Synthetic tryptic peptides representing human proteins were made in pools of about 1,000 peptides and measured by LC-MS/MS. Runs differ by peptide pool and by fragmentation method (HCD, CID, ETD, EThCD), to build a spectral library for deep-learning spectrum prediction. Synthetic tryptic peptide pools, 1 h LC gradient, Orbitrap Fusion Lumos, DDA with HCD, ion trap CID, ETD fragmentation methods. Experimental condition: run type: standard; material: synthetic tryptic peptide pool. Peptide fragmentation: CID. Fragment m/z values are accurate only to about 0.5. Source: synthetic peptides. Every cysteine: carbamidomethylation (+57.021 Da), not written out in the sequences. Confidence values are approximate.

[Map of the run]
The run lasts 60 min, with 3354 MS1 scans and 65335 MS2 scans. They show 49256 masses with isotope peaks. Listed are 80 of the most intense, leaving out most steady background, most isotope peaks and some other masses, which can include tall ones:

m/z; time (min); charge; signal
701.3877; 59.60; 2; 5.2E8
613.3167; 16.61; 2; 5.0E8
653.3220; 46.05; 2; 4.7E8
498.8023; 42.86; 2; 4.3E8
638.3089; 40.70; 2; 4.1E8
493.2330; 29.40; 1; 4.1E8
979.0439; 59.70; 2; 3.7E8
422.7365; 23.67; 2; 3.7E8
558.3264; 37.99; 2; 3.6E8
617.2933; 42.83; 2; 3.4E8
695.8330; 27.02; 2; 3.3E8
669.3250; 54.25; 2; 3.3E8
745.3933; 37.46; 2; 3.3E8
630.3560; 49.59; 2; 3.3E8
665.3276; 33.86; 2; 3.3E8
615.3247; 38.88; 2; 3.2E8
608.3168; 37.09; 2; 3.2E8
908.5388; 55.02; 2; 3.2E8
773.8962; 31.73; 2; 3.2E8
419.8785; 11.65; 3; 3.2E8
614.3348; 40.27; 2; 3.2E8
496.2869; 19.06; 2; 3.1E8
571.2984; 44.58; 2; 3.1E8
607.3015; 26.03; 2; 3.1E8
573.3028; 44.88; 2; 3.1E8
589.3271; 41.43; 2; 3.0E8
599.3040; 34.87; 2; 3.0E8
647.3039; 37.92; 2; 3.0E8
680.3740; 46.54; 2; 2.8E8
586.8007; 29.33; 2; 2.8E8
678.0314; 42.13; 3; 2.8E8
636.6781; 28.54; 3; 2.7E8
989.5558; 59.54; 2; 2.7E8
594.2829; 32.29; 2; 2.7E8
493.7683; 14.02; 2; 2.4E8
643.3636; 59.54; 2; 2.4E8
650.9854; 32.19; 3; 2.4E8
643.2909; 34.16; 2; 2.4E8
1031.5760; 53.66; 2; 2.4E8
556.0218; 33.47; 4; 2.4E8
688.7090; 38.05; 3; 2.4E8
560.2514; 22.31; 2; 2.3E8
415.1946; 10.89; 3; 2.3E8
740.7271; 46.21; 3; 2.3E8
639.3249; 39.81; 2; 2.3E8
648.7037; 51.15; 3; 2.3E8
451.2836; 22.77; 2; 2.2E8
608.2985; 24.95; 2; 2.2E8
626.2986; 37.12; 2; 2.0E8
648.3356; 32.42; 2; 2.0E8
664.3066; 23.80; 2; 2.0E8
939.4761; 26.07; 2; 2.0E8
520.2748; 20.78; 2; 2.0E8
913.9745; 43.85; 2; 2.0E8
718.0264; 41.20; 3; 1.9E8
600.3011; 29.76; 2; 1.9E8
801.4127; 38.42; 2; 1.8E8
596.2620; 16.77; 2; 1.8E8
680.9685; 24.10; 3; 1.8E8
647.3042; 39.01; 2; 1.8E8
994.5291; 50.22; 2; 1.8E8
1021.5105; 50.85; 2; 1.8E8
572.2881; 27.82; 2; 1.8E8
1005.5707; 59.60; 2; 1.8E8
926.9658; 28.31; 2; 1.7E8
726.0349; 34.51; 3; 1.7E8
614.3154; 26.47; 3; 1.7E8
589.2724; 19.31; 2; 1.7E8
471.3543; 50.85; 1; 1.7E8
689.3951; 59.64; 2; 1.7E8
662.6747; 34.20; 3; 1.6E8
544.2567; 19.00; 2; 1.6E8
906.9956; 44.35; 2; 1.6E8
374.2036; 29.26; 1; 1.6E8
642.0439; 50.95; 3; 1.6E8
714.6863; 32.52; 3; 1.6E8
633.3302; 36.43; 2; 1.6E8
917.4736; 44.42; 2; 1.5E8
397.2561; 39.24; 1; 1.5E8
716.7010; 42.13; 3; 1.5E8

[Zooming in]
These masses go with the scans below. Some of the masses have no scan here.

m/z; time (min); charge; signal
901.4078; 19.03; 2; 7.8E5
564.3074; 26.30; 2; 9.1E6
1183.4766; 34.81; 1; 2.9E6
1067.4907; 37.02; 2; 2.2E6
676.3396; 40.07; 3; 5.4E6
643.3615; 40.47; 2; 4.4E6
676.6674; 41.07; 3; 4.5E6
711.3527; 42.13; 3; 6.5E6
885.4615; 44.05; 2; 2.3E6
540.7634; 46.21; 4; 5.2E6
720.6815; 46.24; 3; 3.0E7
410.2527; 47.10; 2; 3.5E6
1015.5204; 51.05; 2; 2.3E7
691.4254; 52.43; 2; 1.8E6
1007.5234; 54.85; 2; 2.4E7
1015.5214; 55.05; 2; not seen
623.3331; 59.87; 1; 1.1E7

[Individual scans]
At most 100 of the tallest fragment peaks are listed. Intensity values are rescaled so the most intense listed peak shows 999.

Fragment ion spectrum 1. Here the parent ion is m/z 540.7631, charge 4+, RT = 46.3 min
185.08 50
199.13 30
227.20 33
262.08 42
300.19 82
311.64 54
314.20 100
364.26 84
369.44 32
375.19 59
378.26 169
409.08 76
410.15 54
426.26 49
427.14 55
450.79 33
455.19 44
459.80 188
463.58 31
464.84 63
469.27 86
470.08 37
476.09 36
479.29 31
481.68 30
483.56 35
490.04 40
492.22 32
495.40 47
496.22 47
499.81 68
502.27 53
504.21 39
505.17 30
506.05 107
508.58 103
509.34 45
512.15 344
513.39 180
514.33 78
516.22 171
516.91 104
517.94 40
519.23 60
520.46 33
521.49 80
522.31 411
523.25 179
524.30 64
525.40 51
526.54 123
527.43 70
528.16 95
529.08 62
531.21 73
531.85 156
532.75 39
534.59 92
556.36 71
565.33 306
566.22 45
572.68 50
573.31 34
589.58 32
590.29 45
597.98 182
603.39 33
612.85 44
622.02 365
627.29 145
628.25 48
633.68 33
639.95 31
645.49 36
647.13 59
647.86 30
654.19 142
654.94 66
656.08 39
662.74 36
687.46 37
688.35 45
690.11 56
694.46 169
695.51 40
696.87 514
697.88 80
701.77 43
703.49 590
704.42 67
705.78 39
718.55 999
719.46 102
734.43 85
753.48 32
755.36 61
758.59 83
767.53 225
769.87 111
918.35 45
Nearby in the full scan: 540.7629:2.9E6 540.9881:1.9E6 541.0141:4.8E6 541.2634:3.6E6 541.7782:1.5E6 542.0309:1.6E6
Sequences that fit:
1. GHFDAVQYLLEHGASCLSR 0.99
Ion assignments:
| m/z | ion |
|---|---|
| 262.08 | y2 |
| 375.19 | y3 |
| 508.58 | y9^2+ |
| 565.33 | y10^2+ |
| 622.02 | y11^2+ |
| 703.49 | y12^2+ |
| 767.53 | y13^2+ |
| 512.15 | y13^3+ |
| 528.16 | b5 |
| 627.29 | b6 |
| 755.36 | b7 |
| 378.26 | b7^2+ |
| 918.35 | b8 |
| 459.80 | b8^2+ |
| 516.22 | b9^2+ |
| 734.43 | b13^2+ |
| 769.87 | b14^2+ |
| 694.46 | y12-18^2+ |
| 758.59 | y13-18^2+ |
| 696.87 | b12-18^2+ |
| 314.20 | a3 or b6^2+ |
| 628.25 | b6 isotope |

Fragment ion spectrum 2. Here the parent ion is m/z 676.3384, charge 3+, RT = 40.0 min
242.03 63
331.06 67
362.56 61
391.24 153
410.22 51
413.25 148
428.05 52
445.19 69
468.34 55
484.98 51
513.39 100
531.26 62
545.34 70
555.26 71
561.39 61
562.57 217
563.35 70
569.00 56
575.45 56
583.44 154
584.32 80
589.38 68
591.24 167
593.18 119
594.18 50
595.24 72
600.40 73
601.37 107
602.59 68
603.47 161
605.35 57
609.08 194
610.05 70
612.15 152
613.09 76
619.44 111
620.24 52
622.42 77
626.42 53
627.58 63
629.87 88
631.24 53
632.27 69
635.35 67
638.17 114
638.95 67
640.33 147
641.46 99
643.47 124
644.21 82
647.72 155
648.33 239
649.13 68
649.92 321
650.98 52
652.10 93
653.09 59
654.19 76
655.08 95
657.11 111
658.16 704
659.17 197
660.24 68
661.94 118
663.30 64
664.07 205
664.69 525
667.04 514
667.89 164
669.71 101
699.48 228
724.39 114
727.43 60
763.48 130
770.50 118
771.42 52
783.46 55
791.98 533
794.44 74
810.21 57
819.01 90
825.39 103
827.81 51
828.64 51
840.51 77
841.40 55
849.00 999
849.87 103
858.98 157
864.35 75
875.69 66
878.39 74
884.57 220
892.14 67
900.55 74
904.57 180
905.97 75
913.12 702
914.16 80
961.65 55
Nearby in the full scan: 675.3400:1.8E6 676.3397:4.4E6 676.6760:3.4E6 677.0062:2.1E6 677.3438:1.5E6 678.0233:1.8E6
Sequences that fit:
1. DSGANGQVICSLTPHVPFK 0.99
Ion assignments:
| m/z | ion |
|---|---|
| 391.24 | y3 |
| 724.39 | y6 |
| 825.39 | y7 |
| 513.39 | y9^2+ |
| 649.92 | y11^2+ |
| 699.48 | y12^2+ |
| 763.48 | y13^2+ |
| 791.98 | y14^2+ |
| 849.00 | y15^2+ |
| 884.57 | y16^2+ |
| 913.12 | y17^2+ |
| 638.17 | y18^3+ |
| 331.06 | b4 |
| 445.19 | b5 |
| 819.01 | b16^2+ |
| 612.15 | b7-18 |
| 643.47 | b13-18^2+ |
| 613.09 | b7-18 isotope |

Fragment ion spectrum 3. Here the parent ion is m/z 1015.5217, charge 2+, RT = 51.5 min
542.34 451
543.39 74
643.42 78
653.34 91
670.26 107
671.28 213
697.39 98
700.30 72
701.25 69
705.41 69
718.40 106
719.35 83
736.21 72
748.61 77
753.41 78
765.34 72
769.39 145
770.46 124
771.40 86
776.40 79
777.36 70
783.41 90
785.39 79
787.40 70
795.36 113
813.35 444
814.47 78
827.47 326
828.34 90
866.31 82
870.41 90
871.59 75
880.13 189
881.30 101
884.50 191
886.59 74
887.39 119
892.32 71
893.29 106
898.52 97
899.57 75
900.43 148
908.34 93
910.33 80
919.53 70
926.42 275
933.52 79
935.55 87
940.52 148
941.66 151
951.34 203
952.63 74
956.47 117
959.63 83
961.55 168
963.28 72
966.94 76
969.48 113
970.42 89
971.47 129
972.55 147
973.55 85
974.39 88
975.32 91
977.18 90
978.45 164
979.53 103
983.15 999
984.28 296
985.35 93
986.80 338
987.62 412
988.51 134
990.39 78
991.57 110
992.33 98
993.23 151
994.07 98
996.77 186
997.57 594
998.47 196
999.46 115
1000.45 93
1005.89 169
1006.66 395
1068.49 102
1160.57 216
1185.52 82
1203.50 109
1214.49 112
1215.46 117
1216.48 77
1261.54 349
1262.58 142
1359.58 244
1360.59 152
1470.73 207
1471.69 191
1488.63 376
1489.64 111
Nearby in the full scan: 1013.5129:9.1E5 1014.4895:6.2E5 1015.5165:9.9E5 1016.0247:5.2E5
Sequences that fit:
1. VM[Oxidation]YFLVTFGEGVEPANLK 0.99
Ion assignments:
| m/z | ion |
|---|---|
| 542.34 | y5 |
| 671.28 | y6 |
| 827.47 | y8 |
| 956.47 | y9 |
| 1160.57 | y11 |
| 1261.54 | y12 |
| 892.32 | y16^2+ |
| 670.26 | b5 |
| 769.39 | b6 |
| 870.41 | b7 |
| 1203.50 | b10 |
| 1359.58 | b12 |
| 1488.63 | b13 |
| 753.41 | y7-17 |
| 1185.52 | b10-18 |
| 1006.66 | p-18^2+ |
| 543.39 | y5 isotope |
| 828.34 | y8 isotope |
| 1262.58 | y12 isotope |
| 1489.64 | b13 isotope |

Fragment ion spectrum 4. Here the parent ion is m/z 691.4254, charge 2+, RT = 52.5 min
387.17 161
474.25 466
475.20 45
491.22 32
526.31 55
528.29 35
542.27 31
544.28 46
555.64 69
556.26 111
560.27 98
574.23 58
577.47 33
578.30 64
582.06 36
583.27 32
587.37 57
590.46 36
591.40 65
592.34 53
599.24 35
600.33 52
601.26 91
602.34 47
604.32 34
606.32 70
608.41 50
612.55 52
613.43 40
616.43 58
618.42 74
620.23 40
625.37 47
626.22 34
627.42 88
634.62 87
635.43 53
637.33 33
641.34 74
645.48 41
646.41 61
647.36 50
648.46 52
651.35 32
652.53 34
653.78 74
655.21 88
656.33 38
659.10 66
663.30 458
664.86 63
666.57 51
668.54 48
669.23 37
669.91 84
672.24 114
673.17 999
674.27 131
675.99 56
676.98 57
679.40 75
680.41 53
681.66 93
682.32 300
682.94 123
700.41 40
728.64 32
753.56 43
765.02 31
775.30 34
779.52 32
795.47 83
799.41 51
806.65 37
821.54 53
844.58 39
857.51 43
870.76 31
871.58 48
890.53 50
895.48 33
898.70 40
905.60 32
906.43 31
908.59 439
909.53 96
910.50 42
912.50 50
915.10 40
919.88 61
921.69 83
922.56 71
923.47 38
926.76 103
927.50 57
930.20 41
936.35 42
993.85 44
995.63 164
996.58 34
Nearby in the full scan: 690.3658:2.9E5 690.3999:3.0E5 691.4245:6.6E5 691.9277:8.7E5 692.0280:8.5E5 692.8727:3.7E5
Sequences that fit:
1. ALLTAIVILSPDR 0.99
Ion assignments:
| m/z | ion |
|---|---|
| 387.17 | y3 |
| 474.25 | y4 |
| 587.37 | y5 |
| 700.41 | y6 |
| 799.41 | y7 |
| 912.50 | y8 |
| 795.47 | b8 |
| 908.59 | b9 |
| 995.63 | b10 |
| 682.32 | p-18^2+ |
| 475.20 | y4 isotope |
| 909.53 | b9 isotope |
| 996.58 | b10 isotope |

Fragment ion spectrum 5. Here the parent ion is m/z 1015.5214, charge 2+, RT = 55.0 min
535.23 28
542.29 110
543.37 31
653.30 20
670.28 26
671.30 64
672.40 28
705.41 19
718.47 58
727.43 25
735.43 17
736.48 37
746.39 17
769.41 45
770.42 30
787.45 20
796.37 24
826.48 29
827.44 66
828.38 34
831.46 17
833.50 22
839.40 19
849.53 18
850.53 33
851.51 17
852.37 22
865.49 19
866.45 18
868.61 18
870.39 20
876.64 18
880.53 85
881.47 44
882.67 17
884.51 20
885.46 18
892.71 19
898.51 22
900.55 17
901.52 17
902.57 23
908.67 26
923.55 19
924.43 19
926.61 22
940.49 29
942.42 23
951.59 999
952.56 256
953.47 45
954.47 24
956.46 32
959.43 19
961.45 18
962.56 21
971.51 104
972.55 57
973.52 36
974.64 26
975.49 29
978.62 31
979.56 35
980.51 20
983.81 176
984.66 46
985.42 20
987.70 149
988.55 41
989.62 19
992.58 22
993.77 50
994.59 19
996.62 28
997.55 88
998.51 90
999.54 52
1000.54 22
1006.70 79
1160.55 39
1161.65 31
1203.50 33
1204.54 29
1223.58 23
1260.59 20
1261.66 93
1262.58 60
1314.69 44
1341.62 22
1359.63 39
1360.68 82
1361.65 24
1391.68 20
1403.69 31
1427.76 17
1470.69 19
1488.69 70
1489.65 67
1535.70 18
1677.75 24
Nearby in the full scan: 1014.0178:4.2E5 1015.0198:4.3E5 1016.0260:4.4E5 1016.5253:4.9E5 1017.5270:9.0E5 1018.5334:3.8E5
The same precursor as scan 3, but 4 min later. The peaks in common include scan 3's b12, b13, y5, y6, y8, y9, y11 and y12.
Sequences that fit:
1. VM[Oxidation]YFLVTFGEGVEPANLK 0.99
Ion assignments:
| m/z | ion |
|---|---|
| 542.29 | y5 |
| 671.30 | y6 |
| 770.42 | y7 |
| 827.44 | y8 |
| 956.46 | y9 |
| 1160.55 | y11 |
| 1261.66 | y12 |
| 1360.68 | y13 |
| 670.28 | b5 |
| 769.41 | b6 |
| 870.39 | b7 |
| 1203.50 | b10 |
| 1260.59 | b11 |
| 1359.63 | b12 |
| 1488.69 | b13 |
| 852.37 | b7-18 |
| 1341.62 | b12-18 |
| 543.37 | y5 isotope |
| 672.40 | y6 isotope |
| 828.38 | y8 isotope |
| 1161.65 | y11 isotope |
| 1204.54 | b10 isotope |
| 1262.58 | y12 isotope |
| 1361.65 | y13 isotope |
| 1489.65 | b13 isotope |

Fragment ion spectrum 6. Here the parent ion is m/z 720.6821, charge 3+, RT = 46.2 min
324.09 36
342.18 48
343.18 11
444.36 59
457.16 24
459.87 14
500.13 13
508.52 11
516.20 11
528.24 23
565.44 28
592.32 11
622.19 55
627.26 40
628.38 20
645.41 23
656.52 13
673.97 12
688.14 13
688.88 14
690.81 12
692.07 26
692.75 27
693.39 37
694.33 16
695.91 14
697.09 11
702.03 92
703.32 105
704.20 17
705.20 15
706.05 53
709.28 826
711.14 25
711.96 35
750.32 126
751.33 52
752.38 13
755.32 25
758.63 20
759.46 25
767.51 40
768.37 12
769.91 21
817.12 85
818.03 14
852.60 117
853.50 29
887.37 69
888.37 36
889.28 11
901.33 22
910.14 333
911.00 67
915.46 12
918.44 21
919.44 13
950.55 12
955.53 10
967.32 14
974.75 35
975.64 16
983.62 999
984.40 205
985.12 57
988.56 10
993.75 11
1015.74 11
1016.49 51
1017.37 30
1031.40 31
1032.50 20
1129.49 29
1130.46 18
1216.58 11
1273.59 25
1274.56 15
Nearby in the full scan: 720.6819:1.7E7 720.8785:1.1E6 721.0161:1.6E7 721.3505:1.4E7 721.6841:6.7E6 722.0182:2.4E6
Same neutral mass as scan 1, in a different charge state and at about the same time. The peaks in common include scan 1's b5, b6, b7, b8, b14^2+, y10^2+, y12^2+ and y13^2+.
Sequences that fit:
1. GHFDAVQYLLEHGASCLSR 0.99
Ion assignments:
| m/z | ion |
|---|---|
| 622.19 | y5 |
| 693.39 | y6 |
| 750.32 | y7 |
| 887.37 | y8 |
| 444.36 | y8^2+ |
| 1016.49 | y9 |
| 1129.49 | y10 |
| 565.44 | y10^2+ |
| 703.32 | y12^2+ |
| 767.51 | y13^2+ |
| 817.12 | y14^2+ |
| 852.60 | y15^2+ |
| 910.14 | y16^2+ |
| 983.62 | y17^2+ |
| 702.03 | y18^3+ |
| 342.18 | b3 |
| 457.16 | b4 |
| 528.24 | b5 |
| 627.26 | b6 |
| 755.32 | b7 |
| 918.44 | b8 |
| 1031.40 | b9 |
| 1273.59 | b11 |
| 706.05 | b12^2+ |
| 769.91 | b14^2+ |
| 324.09 | b3-18 |
| 694.33 | y6 isotope |
| 751.33 | y7 isotope |
| 888.37 | y8 isotope |
| 919.44 | b8 isotope |
| 1017.37 | y9 isotope |
| 1032.50 | b9 isotope |
| 1130.46 | y10 isotope |
| 1274.56 | b11 isotope |

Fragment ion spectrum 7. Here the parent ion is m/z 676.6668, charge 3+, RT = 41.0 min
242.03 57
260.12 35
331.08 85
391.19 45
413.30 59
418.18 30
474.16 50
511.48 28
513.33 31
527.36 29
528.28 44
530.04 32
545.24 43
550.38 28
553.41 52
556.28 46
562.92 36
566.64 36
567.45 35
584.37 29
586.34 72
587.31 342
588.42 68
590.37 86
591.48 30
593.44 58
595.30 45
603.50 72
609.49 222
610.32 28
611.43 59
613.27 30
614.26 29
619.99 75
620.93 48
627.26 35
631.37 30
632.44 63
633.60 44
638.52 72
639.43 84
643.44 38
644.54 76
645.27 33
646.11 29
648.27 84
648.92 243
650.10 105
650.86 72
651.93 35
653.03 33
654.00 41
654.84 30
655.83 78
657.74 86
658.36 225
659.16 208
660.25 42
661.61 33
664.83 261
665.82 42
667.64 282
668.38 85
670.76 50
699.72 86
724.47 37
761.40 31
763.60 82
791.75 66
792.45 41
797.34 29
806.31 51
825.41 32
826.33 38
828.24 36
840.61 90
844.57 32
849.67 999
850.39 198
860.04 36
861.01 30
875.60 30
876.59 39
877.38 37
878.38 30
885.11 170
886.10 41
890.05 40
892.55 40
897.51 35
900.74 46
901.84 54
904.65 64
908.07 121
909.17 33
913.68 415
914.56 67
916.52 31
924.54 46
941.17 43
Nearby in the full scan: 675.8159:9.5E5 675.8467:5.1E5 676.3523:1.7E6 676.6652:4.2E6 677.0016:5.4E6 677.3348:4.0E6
Compared with scan 2, this peptide measures about 0.99 Da heavier. Shared peaks include that scan's b4, y3, y6, y12^2+ and y13^2+.
Sequences that fit:
1. DSGAN[Deamidated]GQVICSLTPHVPFK 0.80
2. DSGANGQ[Deamidated]VICSLTPHVPFK 0.15
Ion assignments (first sequence):
| m/z | ion |
|---|---|
| 391.19 | y3 |
| 724.47 | y6 |
| 699.72 | y12^2+ |
| 763.60 | y13^2+ |
| 849.67 | y15^2+ |
| 885.11 | y16^2+ |
| 590.37 | y16^3+ |
| 913.68 | y17^2+ |
| 260.12 | b3 |
| 331.08 | b4 |
| 840.61 | y15-18^2+ |
| 609.49 | y17^3+ or y5-18 |

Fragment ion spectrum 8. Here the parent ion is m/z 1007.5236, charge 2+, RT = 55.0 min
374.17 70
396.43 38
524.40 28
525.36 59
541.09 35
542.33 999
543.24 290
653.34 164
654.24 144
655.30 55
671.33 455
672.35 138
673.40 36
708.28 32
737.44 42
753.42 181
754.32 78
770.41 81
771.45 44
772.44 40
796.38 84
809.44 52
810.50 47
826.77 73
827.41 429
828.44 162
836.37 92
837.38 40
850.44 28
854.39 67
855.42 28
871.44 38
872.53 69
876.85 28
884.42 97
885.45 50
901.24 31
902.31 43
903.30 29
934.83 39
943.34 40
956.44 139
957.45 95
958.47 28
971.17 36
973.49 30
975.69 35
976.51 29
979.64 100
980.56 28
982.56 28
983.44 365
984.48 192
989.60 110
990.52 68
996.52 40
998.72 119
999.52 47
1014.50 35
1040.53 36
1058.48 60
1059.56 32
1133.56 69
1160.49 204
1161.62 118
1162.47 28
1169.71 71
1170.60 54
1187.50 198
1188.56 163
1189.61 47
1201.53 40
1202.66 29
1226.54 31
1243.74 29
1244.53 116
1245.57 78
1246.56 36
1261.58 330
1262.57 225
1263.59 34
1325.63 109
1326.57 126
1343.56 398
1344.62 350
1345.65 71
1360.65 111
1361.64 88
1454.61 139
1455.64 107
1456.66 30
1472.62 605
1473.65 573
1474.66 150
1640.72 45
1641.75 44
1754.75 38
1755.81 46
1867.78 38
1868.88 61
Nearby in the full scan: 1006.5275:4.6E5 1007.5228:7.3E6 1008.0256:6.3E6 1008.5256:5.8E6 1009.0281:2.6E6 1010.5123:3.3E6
Against scan 5, this peptide measures about 16.00 Da lighter. Recurring here: scan 5's y5, y6, y7, y8, y9, y11, y12 and y13. Moved by the same mass: that scan's b6 to 753.42, b7 to 854.39, b10 to 1187.50, b11 to 1244.53, b12 to 1343.56.
Sequences that fit:
1. VMYFLVTFGEGVEPANLK 0.99
Ion assignments:
| m/z | ion |
|---|---|
| 374.17 | y3 |
| 542.33 | y5 |
| 671.33 | y6 |
| 770.41 | y7 |
| 827.41 | y8 |
| 956.44 | y9 |
| 1160.49 | y11 |
| 1261.58 | y12 |
| 1360.65 | y13 |
| 737.44 | y14^2+ |
| 541.09 | b4 |
| 753.42 | b6 |
| 854.39 | b7 |
| 1058.48 | b9 |
| 1187.50 | b10 |
| 1244.53 | b11 |
| 1343.56 | b12 |
| 1472.62 | b13 |
| 1640.72 | b15 |
| 1754.75 | b16 |
| 1867.78 | b17 |
| 653.34 | y6-18 |
| 809.44 | y8-18 |
| 996.52 | y10-17 |
| 836.37 | b7-18 |
| 983.44 | b8-18 |
| 1040.53 | b9-18 |
| 1226.54 | b11-18 |
| 1325.63 | b12-18 |
| 1454.61 | b13-18 |
| 973.49 | a8 |
| 998.72 | p-18^2+ |
| 543.24 | y5 isotope |
| 672.35 | y6 isotope |
| 754.32 | b6 isotope |
| 771.45 | y7 isotope |
| 828.44 | y8 isotope |
| 855.42 | b7 isotope |
| 957.45 | y9 isotope |
| 984.48 | b8-18 isotope |
| 1059.56 | b9 isotope |
| 1161.62 | y11 isotope |
| 1188.56 | b10 isotope |
| 1245.57 | b11 isotope |
| 1262.57 | y12 isotope |
| 1344.62 | b12 isotope |
| 1361.64 | y13 isotope |
| 1455.64 | b13-18 isotope |
| 1641.75 | b15 isotope |
| 1755.81 | b16 isotope |

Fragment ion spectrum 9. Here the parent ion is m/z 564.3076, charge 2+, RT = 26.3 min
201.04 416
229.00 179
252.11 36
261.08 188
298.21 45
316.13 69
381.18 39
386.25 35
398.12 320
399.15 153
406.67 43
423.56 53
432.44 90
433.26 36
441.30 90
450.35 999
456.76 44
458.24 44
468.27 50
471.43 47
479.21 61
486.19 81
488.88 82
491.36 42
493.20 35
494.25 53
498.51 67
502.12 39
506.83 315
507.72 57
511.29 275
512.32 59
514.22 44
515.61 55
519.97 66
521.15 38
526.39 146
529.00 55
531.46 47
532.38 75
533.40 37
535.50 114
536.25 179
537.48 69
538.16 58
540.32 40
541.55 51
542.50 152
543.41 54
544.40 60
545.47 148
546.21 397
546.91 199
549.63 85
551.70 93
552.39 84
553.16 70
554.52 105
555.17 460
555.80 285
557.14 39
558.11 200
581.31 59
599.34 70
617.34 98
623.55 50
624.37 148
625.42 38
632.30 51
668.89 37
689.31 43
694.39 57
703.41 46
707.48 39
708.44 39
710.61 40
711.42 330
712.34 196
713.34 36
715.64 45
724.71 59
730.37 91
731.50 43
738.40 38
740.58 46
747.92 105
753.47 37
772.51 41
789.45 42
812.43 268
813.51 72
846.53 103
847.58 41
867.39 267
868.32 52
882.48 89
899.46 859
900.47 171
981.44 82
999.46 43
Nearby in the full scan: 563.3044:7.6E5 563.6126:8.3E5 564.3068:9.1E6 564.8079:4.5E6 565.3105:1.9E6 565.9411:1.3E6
Sequences that fit:
1. DISTSLIHNK 0.99
Ion assignments:
| m/z | ion |
|---|---|
| 261.08 | y2 |
| 398.12 | y3 |
| 511.29 | y4 |
| 624.37 | y5 |
| 711.42 | y6 |
| 812.43 | y7 |
| 899.46 | y8 |
| 450.35 | y8^2+ |
| 506.83 | y9^2+ |
| 229.00 | b2 |
| 316.13 | b3 |
| 617.34 | b6 |
| 730.37 | b7 |
| 867.39 | b8 |
| 981.44 | b9 |
| 381.18 | y3-17 |
| 493.20 | y4-18 |
| 494.25 | y4-17 |
| 694.39 | y6-17 |
| 882.48 | y8-17 |
| 486.19 | b5-18 |
| 599.34 | b6-18 |
| 201.04 | a2 |
| 555.17 | p-18^2+ |
| 512.32 | y4 isotope |
| 625.42 | y5 isotope |
| 731.50 | b7 isotope |
| 813.51 | y7 isotope |
| 868.32 | b8 isotope |
| 900.47 | y8 isotope |

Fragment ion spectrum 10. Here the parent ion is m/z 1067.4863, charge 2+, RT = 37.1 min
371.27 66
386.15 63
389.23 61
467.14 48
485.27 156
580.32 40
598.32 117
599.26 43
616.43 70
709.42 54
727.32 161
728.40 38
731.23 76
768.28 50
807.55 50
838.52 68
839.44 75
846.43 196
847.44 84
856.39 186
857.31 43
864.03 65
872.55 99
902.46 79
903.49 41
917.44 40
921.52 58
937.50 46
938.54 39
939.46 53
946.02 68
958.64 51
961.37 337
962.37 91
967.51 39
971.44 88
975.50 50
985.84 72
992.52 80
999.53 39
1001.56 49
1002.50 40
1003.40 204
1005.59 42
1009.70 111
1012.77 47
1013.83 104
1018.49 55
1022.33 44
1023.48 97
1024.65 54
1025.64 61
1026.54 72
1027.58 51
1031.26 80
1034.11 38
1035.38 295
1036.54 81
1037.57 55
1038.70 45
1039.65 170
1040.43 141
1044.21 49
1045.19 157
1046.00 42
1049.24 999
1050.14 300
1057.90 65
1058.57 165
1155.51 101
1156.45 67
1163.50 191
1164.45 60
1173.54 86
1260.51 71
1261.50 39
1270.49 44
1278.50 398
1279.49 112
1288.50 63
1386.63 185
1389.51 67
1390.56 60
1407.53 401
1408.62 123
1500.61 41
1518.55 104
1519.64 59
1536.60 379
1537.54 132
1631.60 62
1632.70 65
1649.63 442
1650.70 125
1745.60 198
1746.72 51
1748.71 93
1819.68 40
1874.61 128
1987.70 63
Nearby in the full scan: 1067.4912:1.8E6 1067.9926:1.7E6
Sequences that fit:
1. DQAAVLEEDTTDDDNLELK 0.99
Ion assignments:
| m/z | ion |
|---|---|
| 389.23 | y3 |
| 616.43 | y5 |
| 731.23 | y6 |
| 846.43 | y7 |
| 961.37 | y8 |
| 1163.50 | y10 |
| 1278.50 | y11 |
| 1407.53 | y12 |
| 1536.60 | y13 |
| 1649.63 | y14 |
| 1748.71 | y15 |
| 946.02 | y17^2+ |
| 386.15 | b4 |
| 598.32 | b6 |
| 727.32 | b7 |
| 856.39 | b8 |
| 971.44 | b9 |
| 1173.54 | b11 |
| 1288.50 | b12 |
| 1518.55 | b14 |
| 1745.60 | b16 |
| 1874.61 | b17 |
| 1987.70 | b18 |
| 371.27 | y3-18 |
| 1389.51 | y12-18 |
| 1631.60 | y14-18 |
| 467.14 | b5-18 |
| 580.32 | b6-18 |
| 709.42 | b7-18 |
| 839.44 | b8-17 |
| 1155.51 | b11-18 |
| 1270.49 | b12-18 |
| 1500.61 | b14-18 |
| 485.27 | b5 or y4-17 |
| 1058.57 | p-18^2+ |
| 728.40 | b7 isotope |
| 847.44 | y7 isotope |
| 857.31 | b8 isotope |
| 962.37 | y8 isotope |
| 1164.45 | y10 isotope |
| 1279.49 | y11 isotope |
| 1408.62 | y12 isotope |
| 1537.54 | y13 isotope |
| 1650.70 | y14 isotope |
| 1746.72 | b16 isotope |

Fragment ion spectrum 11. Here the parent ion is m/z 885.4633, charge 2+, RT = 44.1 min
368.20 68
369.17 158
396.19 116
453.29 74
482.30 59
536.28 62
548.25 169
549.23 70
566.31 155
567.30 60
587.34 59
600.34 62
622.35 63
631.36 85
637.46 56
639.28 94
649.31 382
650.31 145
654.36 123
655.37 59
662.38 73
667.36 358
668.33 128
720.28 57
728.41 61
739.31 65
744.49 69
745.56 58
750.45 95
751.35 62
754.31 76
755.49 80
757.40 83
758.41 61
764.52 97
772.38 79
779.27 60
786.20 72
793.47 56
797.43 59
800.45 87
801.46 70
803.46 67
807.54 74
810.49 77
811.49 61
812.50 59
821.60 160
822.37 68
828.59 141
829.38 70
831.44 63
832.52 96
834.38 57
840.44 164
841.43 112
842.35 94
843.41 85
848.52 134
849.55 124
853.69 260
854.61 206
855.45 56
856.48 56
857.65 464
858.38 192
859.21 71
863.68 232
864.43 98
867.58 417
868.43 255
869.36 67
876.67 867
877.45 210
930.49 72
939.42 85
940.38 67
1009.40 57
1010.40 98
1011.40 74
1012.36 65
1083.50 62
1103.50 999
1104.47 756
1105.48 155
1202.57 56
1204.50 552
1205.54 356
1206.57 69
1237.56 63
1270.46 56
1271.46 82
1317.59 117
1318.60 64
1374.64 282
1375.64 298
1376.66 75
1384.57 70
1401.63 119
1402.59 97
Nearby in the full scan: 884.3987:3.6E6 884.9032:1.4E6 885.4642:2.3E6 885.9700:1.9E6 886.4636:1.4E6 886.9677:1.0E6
Sequences that fit:
1. GPAGLGLTPSAWEASSLR 0.98
Ion assignments:
| m/z | ion |
|---|---|
| 662.38 | y6 |
| 848.52 | y7 |
| 1103.50 | y10 |
| 1204.50 | y11 |
| 1317.59 | y12 |
| 1374.64 | y13 |
| 744.49 | y14^2+ |
| 396.19 | b5 |
| 453.29 | b6 |
| 566.31 | b7 |
| 667.36 | b8 |
| 1237.56 | b13 |
| 831.44 | y7-17 |
| 548.25 | b7-18 |
| 649.31 | b8-18 |
| 368.20 | a5 |
| 639.28 | a8 |
| 876.67 | p-18^2+ |
| 567.30 | b7 isotope |
| 650.31 | b8-18 isotope |
| 668.33 | b8 isotope |
| 1104.47 | y10 isotope |
| 1205.54 | y11 isotope |
| 1318.60 | y12 isotope |
| 1375.64 | y13 isotope |

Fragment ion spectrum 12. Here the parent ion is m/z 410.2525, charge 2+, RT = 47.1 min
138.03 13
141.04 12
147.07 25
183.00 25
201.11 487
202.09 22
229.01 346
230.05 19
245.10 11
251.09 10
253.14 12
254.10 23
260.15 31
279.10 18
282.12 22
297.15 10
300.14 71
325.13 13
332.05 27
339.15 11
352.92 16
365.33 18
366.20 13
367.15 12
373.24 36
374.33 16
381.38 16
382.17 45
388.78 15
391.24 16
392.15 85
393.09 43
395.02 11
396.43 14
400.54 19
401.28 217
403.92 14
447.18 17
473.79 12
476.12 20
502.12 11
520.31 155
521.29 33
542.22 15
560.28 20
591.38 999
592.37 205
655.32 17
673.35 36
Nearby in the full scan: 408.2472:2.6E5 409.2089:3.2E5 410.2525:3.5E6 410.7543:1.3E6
Sequences that fit:
1. DLAFLLK 0.99
Ion assignments:
| m/z | ion |
|---|---|
| 147.07 | y1 |
| 260.15 | y2 |
| 373.24 | y3 |
| 520.31 | y4 |
| 591.38 | y5 |
| 229.01 | b2 |
| 300.14 | b3 |
| 673.35 | b6 |
| 282.12 | b3-18 |
| 201.11 | a2 |
| 401.28 | p-18^2+ |
| 521.29 | y4 isotope |
| 592.37 | y5 isotope |

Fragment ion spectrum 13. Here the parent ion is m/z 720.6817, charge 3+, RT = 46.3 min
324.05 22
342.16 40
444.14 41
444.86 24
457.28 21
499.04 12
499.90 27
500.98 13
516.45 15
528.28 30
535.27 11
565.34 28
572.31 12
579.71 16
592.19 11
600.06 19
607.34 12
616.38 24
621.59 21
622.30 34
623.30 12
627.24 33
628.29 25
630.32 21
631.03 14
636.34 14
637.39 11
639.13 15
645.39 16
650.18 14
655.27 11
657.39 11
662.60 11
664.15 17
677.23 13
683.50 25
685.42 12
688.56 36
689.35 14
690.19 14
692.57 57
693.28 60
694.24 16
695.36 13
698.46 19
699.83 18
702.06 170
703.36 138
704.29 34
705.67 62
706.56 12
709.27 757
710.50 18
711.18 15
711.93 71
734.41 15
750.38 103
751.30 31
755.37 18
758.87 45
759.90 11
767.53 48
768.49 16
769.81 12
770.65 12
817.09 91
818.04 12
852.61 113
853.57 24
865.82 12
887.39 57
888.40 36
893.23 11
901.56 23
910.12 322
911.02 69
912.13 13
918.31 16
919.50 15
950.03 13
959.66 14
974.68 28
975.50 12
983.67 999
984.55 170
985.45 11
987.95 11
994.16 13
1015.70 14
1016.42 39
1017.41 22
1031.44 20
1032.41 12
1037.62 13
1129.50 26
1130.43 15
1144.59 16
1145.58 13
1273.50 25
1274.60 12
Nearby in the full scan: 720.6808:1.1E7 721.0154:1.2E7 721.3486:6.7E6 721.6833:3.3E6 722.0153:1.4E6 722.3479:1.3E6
The same neutral mass as scan 1, at another charge and at about the same time. Recurring here: scan 1's b5, b6, y10^2+, y12^2+ and y13^2+.
Sequences that fit:
1. GHFDAVQYLLEHGASCLSR 0.99
Ion assignments:
| m/z | ion |
|---|---|
| 622.30 | y5 |
| 693.28 | y6 |
| 750.38 | y7 |
| 887.39 | y8 |
| 444.14 | y8^2+ |
| 1016.42 | y9 |
| 1129.50 | y10 |
| 565.34 | y10^2+ |
| 703.36 | y12^2+ |
| 767.53 | y13^2+ |
| 817.09 | y14^2+ |
| 852.61 | y15^2+ |
| 910.12 | y16^2+ |
| 983.67 | y17^2+ |
| 702.06 | y18^3+ |
| 342.16 | b3 |
| 457.28 | b4 |
| 528.28 | b5 |
| 627.24 | b6 |
| 1273.50 | b11 |
| 324.05 | b3-18 |
| 623.30 | y5 isotope |
| 694.24 | y6 isotope |
| 751.30 | y7 isotope |
| 888.40 | y8 isotope |
| 1017.41 | y9 isotope |
| 1130.43 | y10 isotope |
| 1274.60 | b11 isotope |

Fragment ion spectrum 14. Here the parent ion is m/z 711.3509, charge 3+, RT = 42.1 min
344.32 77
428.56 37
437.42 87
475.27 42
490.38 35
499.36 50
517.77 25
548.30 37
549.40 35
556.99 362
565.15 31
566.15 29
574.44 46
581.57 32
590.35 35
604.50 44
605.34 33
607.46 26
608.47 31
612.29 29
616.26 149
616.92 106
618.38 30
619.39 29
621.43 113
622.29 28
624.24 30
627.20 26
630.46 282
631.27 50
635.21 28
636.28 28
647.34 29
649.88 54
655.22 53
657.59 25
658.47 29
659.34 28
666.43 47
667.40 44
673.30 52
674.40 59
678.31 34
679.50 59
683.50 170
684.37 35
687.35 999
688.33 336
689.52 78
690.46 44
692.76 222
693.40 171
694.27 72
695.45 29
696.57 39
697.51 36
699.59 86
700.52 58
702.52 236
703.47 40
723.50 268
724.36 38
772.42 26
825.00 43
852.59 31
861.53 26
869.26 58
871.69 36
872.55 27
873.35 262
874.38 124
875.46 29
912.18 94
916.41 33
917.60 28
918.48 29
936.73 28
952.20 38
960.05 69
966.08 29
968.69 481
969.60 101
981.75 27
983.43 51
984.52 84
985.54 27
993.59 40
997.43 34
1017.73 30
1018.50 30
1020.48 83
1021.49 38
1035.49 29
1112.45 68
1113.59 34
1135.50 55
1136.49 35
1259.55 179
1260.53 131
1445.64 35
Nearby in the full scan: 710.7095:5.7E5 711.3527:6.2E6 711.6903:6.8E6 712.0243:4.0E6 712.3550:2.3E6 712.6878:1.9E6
Sequences that fit:
1. PVISSHFTQDFWPDQSIK 0.99
Ion assignments:
| m/z | ion |
|---|---|
| 475.27 | y4 |
| 590.35 | y5 |
| 687.35 | y6 |
| 873.35 | y7 |
| 437.42 | y7^2+ |
| 1020.48 | y8 |
| 1135.50 | y9 |
| 825.00 | y13^2+ |
| 912.18 | y15^2+ |
| 968.69 | y16^2+ |
| 997.43 | b9 |
| 499.36 | b9^2+ |
| 1112.45 | b10 |
| 556.99 | b10^2+ |
| 1259.55 | b11 |
| 630.46 | b11^2+ |
| 1445.64 | b12 |
| 723.50 | b12^2+ |
| 993.59 | b17^2+ |
| 984.52 | b17-18^2+ |
| 621.43 | b11-18^2+ or b6 |
| 688.33 | y6 isotope |
| 874.38 | y7 isotope |
| 1021.49 | y8 isotope |
| 1113.59 | b10 isotope |
| 1136.49 | y9 isotope |
| 1260.53 | b11 isotope |

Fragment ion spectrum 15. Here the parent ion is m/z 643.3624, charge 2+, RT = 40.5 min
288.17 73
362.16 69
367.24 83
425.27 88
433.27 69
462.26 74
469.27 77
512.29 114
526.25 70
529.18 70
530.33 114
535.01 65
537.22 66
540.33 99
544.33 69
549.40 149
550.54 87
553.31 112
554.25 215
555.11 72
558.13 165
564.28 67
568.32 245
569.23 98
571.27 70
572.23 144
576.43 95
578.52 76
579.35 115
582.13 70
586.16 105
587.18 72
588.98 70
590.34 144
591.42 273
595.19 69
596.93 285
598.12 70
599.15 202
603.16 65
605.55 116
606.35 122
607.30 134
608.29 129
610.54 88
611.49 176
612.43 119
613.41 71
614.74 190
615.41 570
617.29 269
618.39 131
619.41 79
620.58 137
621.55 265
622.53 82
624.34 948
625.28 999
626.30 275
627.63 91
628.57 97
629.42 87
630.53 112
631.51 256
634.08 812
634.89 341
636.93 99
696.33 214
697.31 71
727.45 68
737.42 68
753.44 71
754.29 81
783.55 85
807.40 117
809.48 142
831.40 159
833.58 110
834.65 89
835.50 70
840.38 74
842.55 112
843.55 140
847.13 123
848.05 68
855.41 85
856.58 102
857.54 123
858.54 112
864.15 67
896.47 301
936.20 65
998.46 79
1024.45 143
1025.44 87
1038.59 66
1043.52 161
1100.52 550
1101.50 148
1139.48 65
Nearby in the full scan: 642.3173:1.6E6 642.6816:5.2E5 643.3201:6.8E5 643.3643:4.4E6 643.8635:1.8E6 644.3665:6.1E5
Sequences that fit:
1. GKGFSIFSTLTK 0.99
Ion assignments:
| m/z | ion |
|---|---|
| 462.26 | y4 |
| 549.40 | y5 |
| 696.33 | y6 |
| 809.48 | y7 |
| 896.47 | y8 |
| 1043.52 | y9 |
| 1100.52 | y10 |
| 590.34 | b6 |
| 737.42 | b7 |
| 1038.59 | b10 |
| 1139.48 | b11 |
| 572.23 | b6-18 |
| 807.40 | b8-17 |
| 362.16 | a4 |
| 634.08 | p-18^2+ |
| 697.31 | y6 isotope |
| 1101.50 | y10 isotope |

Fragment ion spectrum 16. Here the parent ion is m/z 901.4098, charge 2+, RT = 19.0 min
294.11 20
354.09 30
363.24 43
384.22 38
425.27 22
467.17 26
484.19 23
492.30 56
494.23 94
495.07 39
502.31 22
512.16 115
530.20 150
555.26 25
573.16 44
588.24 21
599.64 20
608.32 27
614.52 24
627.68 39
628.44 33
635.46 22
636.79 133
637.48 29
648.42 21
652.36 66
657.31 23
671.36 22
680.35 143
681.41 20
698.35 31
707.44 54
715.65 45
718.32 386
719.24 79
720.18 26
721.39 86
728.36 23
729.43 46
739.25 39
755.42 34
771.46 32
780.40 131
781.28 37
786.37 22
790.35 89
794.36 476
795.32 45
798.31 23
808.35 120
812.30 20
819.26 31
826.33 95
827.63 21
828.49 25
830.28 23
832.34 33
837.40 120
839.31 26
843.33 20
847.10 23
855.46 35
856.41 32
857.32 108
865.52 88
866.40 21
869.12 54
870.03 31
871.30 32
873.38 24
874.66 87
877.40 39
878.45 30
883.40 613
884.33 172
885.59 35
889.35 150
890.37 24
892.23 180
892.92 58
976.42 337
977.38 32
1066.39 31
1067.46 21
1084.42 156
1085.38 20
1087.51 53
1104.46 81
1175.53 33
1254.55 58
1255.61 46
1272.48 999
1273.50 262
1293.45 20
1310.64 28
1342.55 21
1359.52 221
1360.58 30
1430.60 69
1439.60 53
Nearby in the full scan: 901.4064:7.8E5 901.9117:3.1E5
Sequences that fit:
1. ELEASPAQSGNPEETDK 0.99
Ion assignments:
| m/z | ion |
|---|---|
| 363.24 | y3 |
| 492.30 | y4 |
| 718.32 | y6 |
| 832.34 | y7 |
| 889.35 | y8 |
| 976.42 | y9 |
| 1104.46 | y10 |
| 1175.53 | y11 |
| 588.24 | y11^2+ |
| 1272.48 | y12 |
| 636.79 | y12^2+ |
| 1359.52 | y13 |
| 1430.60 | y14 |
| 780.40 | y15^2+ |
| 530.20 | b5 |
| 698.35 | b7 |
| 826.33 | b8 |
| 1084.42 | b11 |
| 1310.64 | b13 |
| 1439.60 | b14 |
| 871.30 | y8-18 |
| 1254.55 | y12-18 |
| 1342.55 | y13-17 |
| 354.09 | b3-18 |
| 512.16 | b5-18 |
| 808.35 | b8-18 |
| 1066.39 | b11-18 |
| 1293.45 | b13-17 |
| 798.31 | a8 |
| 680.35 | b7-18 or y13^2+ |
| 892.23 | p-18^2+ |
| 719.24 | y6 isotope |
| 890.37 | y8 isotope |
| 977.38 | y9 isotope |
| 1085.38 | b11 isotope |
| 1255.61 | y12-18 isotope |
| 1273.50 | y12 isotope |
| 1360.58 | y13 isotope |

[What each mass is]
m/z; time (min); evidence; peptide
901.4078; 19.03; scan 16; ELEASPAQSGNPEETDK
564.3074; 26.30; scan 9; DISTSLIHNK
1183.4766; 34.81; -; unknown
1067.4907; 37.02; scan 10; DQAAVLEEDTTDDDNLELK
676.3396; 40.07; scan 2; DSGANGQVICSLTPHVPFK
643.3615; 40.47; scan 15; GKGFSIFSTLTK
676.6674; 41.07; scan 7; DSGAN[Deamidated]GQVICSLTPHVPFK (site uncertain)
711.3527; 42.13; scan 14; PVISSHFTQDFWPDQSIK
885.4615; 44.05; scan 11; GPAGLGLTPSAWEASSLR
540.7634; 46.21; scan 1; GHFDAVQYLLEHGASCLSR
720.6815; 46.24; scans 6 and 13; GHFDAVQYLLEHGASCLSR
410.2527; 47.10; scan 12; DLAFLLK
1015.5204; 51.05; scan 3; VM[Oxidation]YFLVTFGEGVEPANLK
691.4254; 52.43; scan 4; ALLTAIVILSPDR
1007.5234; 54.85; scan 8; VMYFLVTFGEGVEPANLK
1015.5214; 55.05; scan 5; VM[Oxidation]YFLVTFGEGVEPANLK
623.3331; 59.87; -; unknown